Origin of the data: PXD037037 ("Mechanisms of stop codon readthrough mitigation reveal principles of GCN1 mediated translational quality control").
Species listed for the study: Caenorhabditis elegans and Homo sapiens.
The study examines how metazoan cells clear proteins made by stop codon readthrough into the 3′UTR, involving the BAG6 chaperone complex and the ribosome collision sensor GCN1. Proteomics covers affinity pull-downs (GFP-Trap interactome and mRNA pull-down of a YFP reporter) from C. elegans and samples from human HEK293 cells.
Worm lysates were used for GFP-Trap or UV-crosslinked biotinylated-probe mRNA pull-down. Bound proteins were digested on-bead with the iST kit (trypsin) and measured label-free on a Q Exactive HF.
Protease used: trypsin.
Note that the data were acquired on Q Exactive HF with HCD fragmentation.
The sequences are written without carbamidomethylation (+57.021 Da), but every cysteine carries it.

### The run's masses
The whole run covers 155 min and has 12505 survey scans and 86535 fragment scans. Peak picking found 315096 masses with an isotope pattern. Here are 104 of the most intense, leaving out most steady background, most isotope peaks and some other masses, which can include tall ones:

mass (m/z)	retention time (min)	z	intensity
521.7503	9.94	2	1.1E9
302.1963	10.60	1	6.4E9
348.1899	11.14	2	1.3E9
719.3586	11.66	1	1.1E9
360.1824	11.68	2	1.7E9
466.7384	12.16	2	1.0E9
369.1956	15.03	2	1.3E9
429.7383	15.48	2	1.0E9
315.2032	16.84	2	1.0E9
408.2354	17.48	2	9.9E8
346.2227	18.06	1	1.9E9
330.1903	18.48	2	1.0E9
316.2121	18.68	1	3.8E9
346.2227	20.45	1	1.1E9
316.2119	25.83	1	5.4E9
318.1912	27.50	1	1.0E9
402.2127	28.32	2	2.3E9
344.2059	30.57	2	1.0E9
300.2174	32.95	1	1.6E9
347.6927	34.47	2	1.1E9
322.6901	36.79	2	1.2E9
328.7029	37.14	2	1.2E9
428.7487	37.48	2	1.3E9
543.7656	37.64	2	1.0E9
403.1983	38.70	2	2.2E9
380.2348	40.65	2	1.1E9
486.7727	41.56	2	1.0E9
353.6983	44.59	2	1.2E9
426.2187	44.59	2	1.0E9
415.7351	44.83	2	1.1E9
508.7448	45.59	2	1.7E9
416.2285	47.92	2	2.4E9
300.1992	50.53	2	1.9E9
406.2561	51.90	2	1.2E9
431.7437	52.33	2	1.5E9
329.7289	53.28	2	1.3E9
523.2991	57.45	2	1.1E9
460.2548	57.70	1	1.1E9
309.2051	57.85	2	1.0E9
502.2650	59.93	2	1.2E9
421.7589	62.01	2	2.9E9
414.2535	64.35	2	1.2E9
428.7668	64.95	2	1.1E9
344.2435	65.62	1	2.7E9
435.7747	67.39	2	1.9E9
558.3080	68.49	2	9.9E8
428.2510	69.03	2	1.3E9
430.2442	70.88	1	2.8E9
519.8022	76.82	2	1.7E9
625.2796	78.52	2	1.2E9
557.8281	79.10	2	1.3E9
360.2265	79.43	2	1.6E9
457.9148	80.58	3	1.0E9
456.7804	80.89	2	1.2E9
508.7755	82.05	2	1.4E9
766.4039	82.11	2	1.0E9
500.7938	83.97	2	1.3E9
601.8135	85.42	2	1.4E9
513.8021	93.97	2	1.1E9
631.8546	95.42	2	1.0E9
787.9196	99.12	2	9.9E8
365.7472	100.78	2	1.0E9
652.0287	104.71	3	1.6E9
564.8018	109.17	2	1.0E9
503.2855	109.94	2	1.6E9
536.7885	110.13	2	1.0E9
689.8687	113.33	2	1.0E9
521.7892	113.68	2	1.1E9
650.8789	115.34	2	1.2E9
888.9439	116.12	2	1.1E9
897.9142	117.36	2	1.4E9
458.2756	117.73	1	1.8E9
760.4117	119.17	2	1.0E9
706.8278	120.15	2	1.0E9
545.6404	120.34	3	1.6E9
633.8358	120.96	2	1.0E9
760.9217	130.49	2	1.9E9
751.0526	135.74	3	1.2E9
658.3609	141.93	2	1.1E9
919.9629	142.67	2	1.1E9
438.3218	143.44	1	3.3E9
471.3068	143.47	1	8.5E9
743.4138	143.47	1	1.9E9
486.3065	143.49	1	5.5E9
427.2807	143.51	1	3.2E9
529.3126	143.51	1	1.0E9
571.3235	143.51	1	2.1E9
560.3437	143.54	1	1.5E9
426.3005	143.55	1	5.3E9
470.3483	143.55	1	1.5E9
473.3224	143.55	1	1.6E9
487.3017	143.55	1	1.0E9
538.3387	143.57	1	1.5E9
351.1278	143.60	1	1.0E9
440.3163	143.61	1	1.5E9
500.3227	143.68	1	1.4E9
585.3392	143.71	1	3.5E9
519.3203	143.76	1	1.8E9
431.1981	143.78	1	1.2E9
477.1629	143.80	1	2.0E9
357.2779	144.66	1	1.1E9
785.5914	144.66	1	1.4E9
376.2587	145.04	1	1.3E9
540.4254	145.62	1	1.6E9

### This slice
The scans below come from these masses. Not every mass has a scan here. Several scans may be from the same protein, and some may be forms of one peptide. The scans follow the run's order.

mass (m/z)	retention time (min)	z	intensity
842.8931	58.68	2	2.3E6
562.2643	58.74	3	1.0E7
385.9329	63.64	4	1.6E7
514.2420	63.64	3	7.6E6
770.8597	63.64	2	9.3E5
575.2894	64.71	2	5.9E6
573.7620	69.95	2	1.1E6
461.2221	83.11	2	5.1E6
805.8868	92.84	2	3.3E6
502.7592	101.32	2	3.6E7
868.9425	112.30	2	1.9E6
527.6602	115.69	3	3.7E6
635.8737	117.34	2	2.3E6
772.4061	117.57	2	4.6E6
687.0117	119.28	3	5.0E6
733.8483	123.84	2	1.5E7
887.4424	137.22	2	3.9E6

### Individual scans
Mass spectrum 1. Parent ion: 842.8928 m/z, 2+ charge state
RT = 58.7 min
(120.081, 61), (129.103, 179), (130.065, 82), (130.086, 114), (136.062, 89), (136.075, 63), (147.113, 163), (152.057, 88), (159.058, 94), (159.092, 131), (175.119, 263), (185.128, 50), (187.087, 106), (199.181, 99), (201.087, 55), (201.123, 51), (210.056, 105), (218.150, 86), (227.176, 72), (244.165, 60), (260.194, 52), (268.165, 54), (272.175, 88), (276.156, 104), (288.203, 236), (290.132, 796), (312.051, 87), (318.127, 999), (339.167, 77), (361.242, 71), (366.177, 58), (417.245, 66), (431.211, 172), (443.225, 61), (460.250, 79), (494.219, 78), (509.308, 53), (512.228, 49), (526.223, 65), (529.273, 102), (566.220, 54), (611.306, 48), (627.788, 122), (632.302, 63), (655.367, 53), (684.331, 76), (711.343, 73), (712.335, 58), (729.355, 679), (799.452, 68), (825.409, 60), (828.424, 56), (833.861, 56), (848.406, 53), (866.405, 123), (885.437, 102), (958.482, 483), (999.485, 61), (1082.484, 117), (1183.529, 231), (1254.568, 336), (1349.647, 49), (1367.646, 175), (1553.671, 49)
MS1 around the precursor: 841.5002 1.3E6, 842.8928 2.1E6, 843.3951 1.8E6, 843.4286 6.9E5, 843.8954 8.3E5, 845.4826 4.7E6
Peptide matches:
1) MWIATSEHPGDQNAK (99%)
Identified fragments: 129.10: y1-H2O, 130.09: y1-NH3, 147.11: y1, 159.09: immonium W, 185.13: int. IA, 201.12: y2-NH3, 218.15: y2, 290.13: a2, 318.13: b2, 431.21: b3, 443.23: y4-NH3, 460.25: y4, 627.79: y12²⁺, 632.30: y6, 684.33: y13²⁺, 711.34: y7-H2O, 712.34: y7-NH3, 729.36: y7, 848.41: y8-H2O, 866.41: y8, 1082.48: y10, 1183.53: y11, 1254.57: y12, 1349.65: y13-H2O, 1367.65: y13

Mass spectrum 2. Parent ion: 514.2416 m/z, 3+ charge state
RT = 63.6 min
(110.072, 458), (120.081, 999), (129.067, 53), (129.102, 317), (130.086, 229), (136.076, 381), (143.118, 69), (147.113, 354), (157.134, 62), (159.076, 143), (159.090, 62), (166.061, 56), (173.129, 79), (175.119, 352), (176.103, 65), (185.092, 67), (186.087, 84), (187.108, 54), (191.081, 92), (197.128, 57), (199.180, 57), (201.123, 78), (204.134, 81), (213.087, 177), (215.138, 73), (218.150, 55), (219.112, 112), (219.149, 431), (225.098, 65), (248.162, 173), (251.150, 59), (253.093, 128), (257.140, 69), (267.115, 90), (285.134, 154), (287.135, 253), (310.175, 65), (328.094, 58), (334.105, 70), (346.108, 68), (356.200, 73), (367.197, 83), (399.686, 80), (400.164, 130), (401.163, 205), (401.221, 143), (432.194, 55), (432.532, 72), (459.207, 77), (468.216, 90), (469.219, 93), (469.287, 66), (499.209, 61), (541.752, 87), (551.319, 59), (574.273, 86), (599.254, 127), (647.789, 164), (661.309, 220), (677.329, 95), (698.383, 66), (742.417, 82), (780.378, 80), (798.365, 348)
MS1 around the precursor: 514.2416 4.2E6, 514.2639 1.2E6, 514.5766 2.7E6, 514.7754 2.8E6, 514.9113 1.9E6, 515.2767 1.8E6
Peptide matches:
1) VFPDFHHSHFDR (99%)
Identified fragments: 110.07: immonium H, 120.08: immonium F, 175.12: y1, 185.09: int. PD-CO, 213.09: int. PD, 219.11: y3²⁺, 219.15: a2, 225.10: int. HS, 257.14: int. FH-CO, 285.13: int. FH, 399.69: y6²⁺, 400.16: int. DFH, 432.19: y10³⁺, 432.53: y10³⁺ M+1, 459.21: y7-H2O²⁺, 468.22: y7²⁺, 541.75: y8²⁺, 574.27: y4, 647.79: y10²⁺, 661.31: y5, 798.37: y6

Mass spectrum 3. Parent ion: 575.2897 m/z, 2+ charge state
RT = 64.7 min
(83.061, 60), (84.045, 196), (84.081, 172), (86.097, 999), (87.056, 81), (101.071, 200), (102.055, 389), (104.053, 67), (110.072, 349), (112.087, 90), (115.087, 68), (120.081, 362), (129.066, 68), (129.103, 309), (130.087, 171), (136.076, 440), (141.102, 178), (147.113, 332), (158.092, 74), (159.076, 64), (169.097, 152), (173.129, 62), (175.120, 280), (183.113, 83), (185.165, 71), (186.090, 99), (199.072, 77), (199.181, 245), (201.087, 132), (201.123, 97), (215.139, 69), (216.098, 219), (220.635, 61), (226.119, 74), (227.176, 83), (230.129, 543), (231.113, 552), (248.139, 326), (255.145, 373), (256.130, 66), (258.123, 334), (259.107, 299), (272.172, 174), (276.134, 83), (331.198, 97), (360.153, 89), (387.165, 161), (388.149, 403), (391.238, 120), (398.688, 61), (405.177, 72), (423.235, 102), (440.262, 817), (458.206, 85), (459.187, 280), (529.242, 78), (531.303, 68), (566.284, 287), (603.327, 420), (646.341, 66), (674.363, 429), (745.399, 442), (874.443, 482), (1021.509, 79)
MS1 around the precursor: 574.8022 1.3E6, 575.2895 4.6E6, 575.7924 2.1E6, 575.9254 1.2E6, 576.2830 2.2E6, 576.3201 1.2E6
Peptide matches:
1) QFEAAYPAPR (99%)
Identified fragments: 84.05: immonium E-H2O, 101.07: a1, 102.06: immonium E, 112.09: immonium R-NH3, 120.08: immonium F, 136.08: immonium Y, 141.10: int. PA-CO, 158.09: y1-NH3, 169.10: int. PA, 175.12: y1, 201.09: int. EA, 248.14: a2, 255.15: y2-NH3, 258.12: b2-H2O, 259.11: b2-NH3, 272.17: y2, 276.13: b2, 387.17: b3-H2O, 388.15: b3-NH3, 405.18: b3, 423.24: y4-NH3, 440.26: y4, 458.21: b4-H2O, 459.19: b4-NH3, 529.24: b5-H2O, 566.28: precursor-H2O²⁺, 603.33: y5, 674.36: y6, 745.40: y7, 874.44: y8, 1021.51: y9

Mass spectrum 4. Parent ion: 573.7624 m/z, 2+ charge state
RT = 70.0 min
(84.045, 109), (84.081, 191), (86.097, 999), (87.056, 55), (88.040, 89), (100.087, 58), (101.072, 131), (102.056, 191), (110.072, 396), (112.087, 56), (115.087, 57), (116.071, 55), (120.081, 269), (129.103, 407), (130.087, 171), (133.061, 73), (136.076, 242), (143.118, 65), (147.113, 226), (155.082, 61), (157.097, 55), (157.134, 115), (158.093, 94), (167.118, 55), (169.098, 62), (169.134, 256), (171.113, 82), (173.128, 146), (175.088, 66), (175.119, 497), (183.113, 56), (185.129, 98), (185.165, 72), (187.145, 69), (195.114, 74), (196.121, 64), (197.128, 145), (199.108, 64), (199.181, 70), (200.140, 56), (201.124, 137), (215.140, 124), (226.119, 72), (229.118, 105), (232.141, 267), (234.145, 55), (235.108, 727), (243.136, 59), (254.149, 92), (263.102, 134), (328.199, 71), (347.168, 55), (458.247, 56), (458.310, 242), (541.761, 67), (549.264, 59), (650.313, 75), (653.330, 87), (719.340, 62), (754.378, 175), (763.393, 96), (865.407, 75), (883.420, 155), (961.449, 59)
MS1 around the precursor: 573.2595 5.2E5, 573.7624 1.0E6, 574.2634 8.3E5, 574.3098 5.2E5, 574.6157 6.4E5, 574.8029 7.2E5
Peptide matches:
1) DFETSEYVR with an M+1 precursor (98%)
Identified fragments: 84.05: immonium E-H2O, 88.04: a1, 102.06: immonium E, 112.09: immonium R-NH3, 120.08: immonium F, 136.08: immonium Y, 158.09: y1-NH3, 175.12: y1, 235.11: a2, 263.10: b2, 549.26: y4-NH3, 653.33: y5, 754.38: y6, 865.41: y7-H2O, 883.42: y7

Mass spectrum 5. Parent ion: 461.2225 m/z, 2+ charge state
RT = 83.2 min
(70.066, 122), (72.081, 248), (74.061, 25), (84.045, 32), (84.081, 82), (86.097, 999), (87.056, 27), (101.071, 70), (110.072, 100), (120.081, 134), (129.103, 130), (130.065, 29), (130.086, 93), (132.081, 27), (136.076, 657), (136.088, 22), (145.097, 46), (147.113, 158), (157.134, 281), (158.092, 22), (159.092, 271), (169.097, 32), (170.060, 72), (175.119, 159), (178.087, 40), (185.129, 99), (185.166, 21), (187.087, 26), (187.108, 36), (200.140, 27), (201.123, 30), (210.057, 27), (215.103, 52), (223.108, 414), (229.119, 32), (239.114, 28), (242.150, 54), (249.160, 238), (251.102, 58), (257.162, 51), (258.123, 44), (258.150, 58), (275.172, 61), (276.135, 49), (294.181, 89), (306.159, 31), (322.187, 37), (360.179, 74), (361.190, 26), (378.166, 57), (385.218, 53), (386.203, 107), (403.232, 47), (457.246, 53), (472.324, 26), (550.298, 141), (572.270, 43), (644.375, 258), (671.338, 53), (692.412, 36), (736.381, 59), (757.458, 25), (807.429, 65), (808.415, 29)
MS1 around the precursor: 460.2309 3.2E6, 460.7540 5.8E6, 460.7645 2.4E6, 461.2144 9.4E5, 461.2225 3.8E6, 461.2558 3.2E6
Peptide matches:
1) SYVDYFK (98%)
Identified fragments: 72.08: immonium V, 84.08: immonium K-NH3, 120.08: immonium F, 129.10: y1-H2O, 130.09: y1-NH3, 136.08: immonium Y, 147.11: y1, 223.11: a2, 251.10: b2, 294.18: y2, 378.17: int. YVD, 457.25: y3, 572.27: y4, 671.34: y5

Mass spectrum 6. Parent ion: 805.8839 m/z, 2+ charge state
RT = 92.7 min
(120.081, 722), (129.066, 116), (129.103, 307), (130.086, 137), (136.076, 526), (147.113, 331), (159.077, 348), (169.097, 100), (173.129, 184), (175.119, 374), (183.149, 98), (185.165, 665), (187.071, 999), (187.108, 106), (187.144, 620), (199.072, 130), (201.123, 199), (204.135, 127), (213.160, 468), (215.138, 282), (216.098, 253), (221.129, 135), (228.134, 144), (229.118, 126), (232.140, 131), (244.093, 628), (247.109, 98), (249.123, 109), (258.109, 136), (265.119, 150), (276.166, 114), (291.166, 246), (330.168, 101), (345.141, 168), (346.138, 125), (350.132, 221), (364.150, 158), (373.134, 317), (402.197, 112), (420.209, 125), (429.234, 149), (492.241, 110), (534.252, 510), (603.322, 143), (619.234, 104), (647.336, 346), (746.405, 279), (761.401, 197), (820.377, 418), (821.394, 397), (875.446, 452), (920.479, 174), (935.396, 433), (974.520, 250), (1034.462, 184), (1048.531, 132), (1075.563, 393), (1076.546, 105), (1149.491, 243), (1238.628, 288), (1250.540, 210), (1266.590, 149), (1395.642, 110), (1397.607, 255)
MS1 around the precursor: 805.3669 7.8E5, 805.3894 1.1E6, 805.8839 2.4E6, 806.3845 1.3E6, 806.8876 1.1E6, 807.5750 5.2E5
Peptide matches:
1) DAGEYTVEVINESGK (99%)
Identified fragments: 129.07: int. AG, 129.10: y1-H2O, 130.09: y1-NH3, 136.08: immonium Y, 147.11: y1, 159.08: a2, 173.13: int. TV-CO, 185.17: int. VI-CO, 187.07: b2, 187.11: y2-NH3, 201.12: int. TV, 204.14: y2, 213.16: int. VI, 216.10: a3, 228.13: int. IN, 229.12: int. VE, 244.09: b3, 247.11: int. YT-H2O, 258.11: int. AGE, 265.12: int. YT, 291.17: y3, 330.17: int. TVE, 345.14: a4, 350.13: int. GEY, 373.13: b4, 402.20: y4-H2O, 420.21: y4, 429.23: int. TVEV, 534.25: y5, 619.23: b6-H2O, 647.34: y6, 746.41: y7, 875.45: y8, 974.52: y9, 1075.56: y10, 1238.63: y11

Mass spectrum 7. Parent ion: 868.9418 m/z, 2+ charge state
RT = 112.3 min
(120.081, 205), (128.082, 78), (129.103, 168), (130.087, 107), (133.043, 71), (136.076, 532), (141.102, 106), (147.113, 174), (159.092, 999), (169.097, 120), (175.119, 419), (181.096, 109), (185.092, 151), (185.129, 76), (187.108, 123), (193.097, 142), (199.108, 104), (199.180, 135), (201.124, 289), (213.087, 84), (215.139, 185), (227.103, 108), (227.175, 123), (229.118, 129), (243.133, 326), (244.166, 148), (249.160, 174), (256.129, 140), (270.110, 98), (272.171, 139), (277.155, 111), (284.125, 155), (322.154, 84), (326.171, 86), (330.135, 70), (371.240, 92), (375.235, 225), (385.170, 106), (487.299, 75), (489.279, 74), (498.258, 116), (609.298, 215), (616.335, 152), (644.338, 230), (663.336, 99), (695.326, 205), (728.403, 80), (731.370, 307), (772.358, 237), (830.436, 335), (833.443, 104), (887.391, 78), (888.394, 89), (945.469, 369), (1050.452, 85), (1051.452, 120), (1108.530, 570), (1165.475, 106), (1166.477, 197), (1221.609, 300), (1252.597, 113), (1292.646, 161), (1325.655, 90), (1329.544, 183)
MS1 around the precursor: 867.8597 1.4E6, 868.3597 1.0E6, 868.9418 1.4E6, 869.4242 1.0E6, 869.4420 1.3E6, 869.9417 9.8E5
Peptide matches:
1) LETTALYDVSPGDSIR (99%)
Identified fragments: 136.08: immonium Y, 175.12: y1, 215.14: a2, 243.13: b2, 270.11: int. PGD, 326.17: b3-H2O, 375.24: y3, 498.26: b5-H2O, 644.34: y6, 731.37: y7, 830.44: y8, 945.47: y9, 1108.53: y10, 1221.61: y11, 1292.65: y12
Another precursor seems to contribute: GYWYDYDYPSSYR (2+, m/z 867.86): 609.30: y5, 772.36: y6, 887.39: y7, 1050.45: y8, 1165.48: y9

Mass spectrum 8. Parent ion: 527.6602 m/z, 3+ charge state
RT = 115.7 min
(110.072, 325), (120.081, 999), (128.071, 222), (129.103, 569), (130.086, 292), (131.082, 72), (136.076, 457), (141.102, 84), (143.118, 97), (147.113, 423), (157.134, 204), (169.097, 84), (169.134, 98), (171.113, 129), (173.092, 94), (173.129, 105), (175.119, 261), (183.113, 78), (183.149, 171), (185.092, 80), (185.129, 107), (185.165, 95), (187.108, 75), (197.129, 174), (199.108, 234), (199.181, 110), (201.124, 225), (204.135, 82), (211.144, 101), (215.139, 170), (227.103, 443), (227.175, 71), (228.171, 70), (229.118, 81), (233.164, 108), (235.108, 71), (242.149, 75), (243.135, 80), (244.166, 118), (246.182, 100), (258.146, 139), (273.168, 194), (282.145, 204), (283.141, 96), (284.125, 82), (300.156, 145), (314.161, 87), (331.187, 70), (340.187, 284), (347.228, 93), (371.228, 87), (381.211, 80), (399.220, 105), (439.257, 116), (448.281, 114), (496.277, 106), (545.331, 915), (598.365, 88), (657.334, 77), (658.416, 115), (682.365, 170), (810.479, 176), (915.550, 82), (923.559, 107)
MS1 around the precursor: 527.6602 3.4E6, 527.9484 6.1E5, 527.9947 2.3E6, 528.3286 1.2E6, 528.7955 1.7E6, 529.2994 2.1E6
Peptide matches:
1) VKPEIVSGLIPTTVK (99%)
Identified fragments: 129.10: y1-H2O, 130.09: y1-NH3, 147.11: y1, 211.14: b2-NH3, 228.17: b2, 246.18: y2, 258.15: int. SGL, 273.17: y5²⁺, 282.15: int. PTT-H2O, 300.16: int. PTT, 340.19: int. PEI, 347.23: y3, 371.23: int. SGLI, 439.26: int. PEIV, 448.28: y4, 545.33: y5, 658.42: y6, 810.48: b8, 915.55: y9, 923.56: b9

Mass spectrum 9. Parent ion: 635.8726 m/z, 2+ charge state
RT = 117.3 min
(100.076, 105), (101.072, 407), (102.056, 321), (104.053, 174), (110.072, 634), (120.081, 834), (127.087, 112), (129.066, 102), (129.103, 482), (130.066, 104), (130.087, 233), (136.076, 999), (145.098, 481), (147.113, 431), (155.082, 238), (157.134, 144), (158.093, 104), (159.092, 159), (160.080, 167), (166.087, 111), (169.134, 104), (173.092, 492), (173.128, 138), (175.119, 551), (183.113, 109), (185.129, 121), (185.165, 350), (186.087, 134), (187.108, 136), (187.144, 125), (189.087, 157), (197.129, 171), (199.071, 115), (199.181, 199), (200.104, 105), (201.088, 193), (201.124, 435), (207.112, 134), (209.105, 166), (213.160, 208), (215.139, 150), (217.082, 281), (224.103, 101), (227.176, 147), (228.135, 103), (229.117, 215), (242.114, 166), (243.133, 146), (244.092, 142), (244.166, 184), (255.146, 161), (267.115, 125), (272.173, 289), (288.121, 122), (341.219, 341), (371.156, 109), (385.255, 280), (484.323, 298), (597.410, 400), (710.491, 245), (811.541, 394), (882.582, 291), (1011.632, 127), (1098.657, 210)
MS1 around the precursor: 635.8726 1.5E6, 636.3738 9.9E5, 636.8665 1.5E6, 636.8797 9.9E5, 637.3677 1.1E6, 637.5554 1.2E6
Peptide matches:
1) ATSEATLLVLPR (99%)
Identified fragments: 102.06: immonium E, 145.10: a2, 155.08: b2-H2O, 158.09: y1-NH3, 173.09: b2, 175.12: y1, 242.11: b3-H2O, 255.15: y2-NH3, 272.17: y2, 288.12: int. SEA, 371.16: b4-H2O, 385.26: y3, 484.32: y4, 597.41: y5, 710.49: y6, 811.54: y7, 882.58: y8, 1011.63: y9, 1098.66: y10

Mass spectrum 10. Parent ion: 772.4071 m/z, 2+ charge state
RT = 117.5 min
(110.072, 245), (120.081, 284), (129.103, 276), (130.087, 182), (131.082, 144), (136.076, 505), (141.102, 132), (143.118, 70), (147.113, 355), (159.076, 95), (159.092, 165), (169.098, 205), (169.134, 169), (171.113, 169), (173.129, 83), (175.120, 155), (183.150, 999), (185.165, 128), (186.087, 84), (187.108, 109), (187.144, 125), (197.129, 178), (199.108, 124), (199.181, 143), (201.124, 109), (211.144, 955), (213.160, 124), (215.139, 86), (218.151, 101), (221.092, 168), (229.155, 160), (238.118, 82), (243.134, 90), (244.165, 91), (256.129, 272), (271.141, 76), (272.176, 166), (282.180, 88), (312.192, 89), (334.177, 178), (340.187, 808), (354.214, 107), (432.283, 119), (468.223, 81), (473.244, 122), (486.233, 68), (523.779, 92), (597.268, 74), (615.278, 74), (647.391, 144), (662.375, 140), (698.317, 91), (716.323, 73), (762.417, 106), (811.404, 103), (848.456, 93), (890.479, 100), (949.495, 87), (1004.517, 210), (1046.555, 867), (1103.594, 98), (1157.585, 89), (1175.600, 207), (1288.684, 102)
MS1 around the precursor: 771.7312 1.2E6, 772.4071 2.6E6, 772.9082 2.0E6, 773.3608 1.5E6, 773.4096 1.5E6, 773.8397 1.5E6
Peptide matches:
1) SAPLEPTWTETLAK (99%)
Identified fragments: 129.10: y1-H2O, 130.09: y1-NH3, 131.08: a2, 147.11: y1, 159.08: b2, 159.09: immonium W, 201.12: y2-NH3, 218.15: y2, 238.12: b3-H2O, 256.13: b3, 282.18: int. APL, 340.19: int. PLE, 432.28: y4, 486.23: int. PTWT, 523.78: y9²⁺, 615.28: int. PTWTE, 662.38: y6, 716.32: int. PTWTET, 848.46: y7, 949.50: y8, 1046.56: y9, 1157.59: y10-H2O, 1175.60: y10, 1288.68: y11

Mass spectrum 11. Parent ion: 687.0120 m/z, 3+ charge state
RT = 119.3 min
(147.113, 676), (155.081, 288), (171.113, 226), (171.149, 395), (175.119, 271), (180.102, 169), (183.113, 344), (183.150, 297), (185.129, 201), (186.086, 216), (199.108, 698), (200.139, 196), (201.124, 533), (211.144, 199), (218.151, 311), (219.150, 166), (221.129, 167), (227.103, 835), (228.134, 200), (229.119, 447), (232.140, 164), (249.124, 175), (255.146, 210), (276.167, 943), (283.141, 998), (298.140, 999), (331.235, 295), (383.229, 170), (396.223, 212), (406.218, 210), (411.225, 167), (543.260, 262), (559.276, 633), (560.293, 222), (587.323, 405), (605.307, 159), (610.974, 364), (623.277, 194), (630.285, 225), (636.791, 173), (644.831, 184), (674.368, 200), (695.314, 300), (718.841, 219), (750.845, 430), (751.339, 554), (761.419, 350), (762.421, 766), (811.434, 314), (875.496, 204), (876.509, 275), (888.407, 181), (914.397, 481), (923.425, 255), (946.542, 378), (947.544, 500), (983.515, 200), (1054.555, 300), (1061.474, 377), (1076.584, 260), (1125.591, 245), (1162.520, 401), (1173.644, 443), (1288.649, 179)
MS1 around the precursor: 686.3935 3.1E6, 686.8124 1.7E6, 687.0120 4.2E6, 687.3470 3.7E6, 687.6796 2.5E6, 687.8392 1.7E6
Peptide matches:
1) LDPGQIM(+15.99)YAATAHDLDLAK (99%)
Identified fragments: 147.11: y1, 200.14: y2-H2O, 201.12: a2, 218.15: y2, 229.12: b2, 283.14: int. PGQ, 331.24: y3, 396.22: int. PGQI, 406.22: y7²⁺, 543.26: int. PGQIM(+15.99), 610.97: y17³⁺, 644.83: y12²⁺, 674.37: y6, 750.85: b14²⁺, 811.43: y7, 983.52: y9, 1054.56: y10, 1125.59: y11, 1288.65: y12

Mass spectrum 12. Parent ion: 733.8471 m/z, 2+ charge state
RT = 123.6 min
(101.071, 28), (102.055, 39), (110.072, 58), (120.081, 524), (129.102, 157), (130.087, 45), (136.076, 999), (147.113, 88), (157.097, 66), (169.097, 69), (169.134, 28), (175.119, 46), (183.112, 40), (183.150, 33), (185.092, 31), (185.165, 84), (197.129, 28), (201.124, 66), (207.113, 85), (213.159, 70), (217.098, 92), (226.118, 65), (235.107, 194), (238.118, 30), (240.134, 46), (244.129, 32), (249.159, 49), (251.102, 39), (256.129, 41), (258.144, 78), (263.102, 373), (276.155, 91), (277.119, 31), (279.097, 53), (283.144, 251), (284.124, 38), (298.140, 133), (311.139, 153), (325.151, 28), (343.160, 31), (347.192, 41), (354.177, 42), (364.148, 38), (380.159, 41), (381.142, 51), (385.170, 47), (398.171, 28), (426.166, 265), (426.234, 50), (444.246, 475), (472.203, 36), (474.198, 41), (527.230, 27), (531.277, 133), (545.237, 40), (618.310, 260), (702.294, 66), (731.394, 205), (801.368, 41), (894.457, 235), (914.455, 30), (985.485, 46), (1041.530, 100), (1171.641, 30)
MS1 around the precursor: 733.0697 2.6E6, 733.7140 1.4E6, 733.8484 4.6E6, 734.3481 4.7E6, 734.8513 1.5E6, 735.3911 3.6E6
Peptide matches:
1) FDYFYISSPAEK (99%)
Identified fragments: 102.06: immonium E, 120.08: immonium F, 129.10: y1-H2O, 130.09: y1-NH3, 136.08: immonium Y, 147.11: y1, 157.10: int. SP-CO, 169.10: int. PA, 183.11: int. IS-H2O, 185.09: int. SP, 201.12: int. IS, 235.11: a2, 238.12: int. SPA-H2O, 251.10: int. DY-CO, 256.13: int. SPA, 258.14: y2-H2O, 263.10: b2, 276.16: y2, 279.10: int. DY, 283.14: int. YF-CO, 298.14: int. PAE, 311.14: int. YF, 343.16: int. SSPA, 347.19: y3, 385.17: int. SPAE, 398.17: a3, 426.17: b3, 426.23: y4-H2O, 444.25: y4, 531.28: y5, 618.31: y6, 731.39: y7, 894.46: y8, 1041.53: y9

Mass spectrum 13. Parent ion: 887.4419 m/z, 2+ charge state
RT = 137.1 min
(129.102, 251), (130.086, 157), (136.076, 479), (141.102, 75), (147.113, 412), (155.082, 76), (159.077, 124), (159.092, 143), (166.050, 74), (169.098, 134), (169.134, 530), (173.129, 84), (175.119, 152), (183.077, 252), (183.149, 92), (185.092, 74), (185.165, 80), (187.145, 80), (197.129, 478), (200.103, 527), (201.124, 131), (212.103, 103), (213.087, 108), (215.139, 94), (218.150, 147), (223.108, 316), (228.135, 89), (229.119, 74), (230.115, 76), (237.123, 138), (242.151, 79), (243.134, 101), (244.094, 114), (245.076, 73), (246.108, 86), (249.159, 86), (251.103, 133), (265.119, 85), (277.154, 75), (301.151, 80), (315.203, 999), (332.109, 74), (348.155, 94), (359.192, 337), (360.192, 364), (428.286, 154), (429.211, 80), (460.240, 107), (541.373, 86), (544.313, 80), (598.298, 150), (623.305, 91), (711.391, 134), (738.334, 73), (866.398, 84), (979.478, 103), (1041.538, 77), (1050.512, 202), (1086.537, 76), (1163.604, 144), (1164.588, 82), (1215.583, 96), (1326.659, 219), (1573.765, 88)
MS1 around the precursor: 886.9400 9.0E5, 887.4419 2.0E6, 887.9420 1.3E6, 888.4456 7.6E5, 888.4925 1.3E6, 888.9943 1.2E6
Peptide matches:
1) SYPVYIAIQDYTPDK with an M+1 precursor (99%)
Identified fragments: 129.10: y1-H2O, 130.09: y1-NH3, 136.08: immonium Y, 147.11: y1, 223.11: a2, 251.10: b2, 348.16: b3, 359.19: y3, 360.19: int. YPV, 429.21: b4-H2O, 460.24: y4, 544.31: int. PVYIA, 623.31: y5, 738.33: y6, 866.40: y7, 979.48: y8, 1050.51: y9, 1163.60: y10, 1326.66: y11

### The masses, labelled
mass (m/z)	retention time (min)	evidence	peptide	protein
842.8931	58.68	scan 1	MWIATSEHPGDQNAK	pezo-1
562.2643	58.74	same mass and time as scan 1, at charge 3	MWIATSEHPGDQNAK	pezo-1
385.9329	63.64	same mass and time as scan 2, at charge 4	VFPDFHHSHFDR	pezo-1
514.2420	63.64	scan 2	VFPDFHHSHFDR	pezo-1
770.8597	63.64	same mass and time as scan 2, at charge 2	VFPDFHHSHFDR	pezo-1
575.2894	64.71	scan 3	QFEAAYPAPR	pezo-1
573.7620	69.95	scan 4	DFETSEYVR with an M+1 precursor	unc-89
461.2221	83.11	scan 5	SYVDYFK	pezo-1
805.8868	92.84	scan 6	DAGEYTVEVINESGK	unc-89
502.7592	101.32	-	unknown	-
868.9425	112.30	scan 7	LETTALYDVSPGDSIR	a variant or close relative of dct-17
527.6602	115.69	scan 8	VKPEIVSGLIPTTVK	unc-89
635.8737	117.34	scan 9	ATSEATLLVLPR	unc-89
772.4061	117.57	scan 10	SAPLEPTWTETLAK	Rab5-interacting protein (O16254)
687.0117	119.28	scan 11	LDPGQIM(+15.99)YAATAHDLDLAK	pezo-1
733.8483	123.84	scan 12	FDYFYISSPAEK	dct-17
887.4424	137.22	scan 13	SYPVYIAIQDYTPDK with an M+1 precursor	unc-89

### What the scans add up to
- Scans 1, 2, 3, 5 and 11: 5 peptides of Piezo-type mechanosensitive ion channel component 1 (pezo-1, A0A061ACU2). These scans cover residues 972-983, 1157-1163, 1436-1454, 2024-2033 and 2304-2318 of its 2442 residues.
- Scans 4, 6, 8, 9 and 13: 5 peptides of Muscle M-line assembly protein unc-89 (unc-89, O01761). These scans cover residues 64-78, 431-439, 2739-2750, 4398-4412 and 4846-4860 of its 8081 residues.
- Scans 7 and 12: 2 peptides of CUB-like domain-containing protein (dct-17, O02360) or of its close relatives.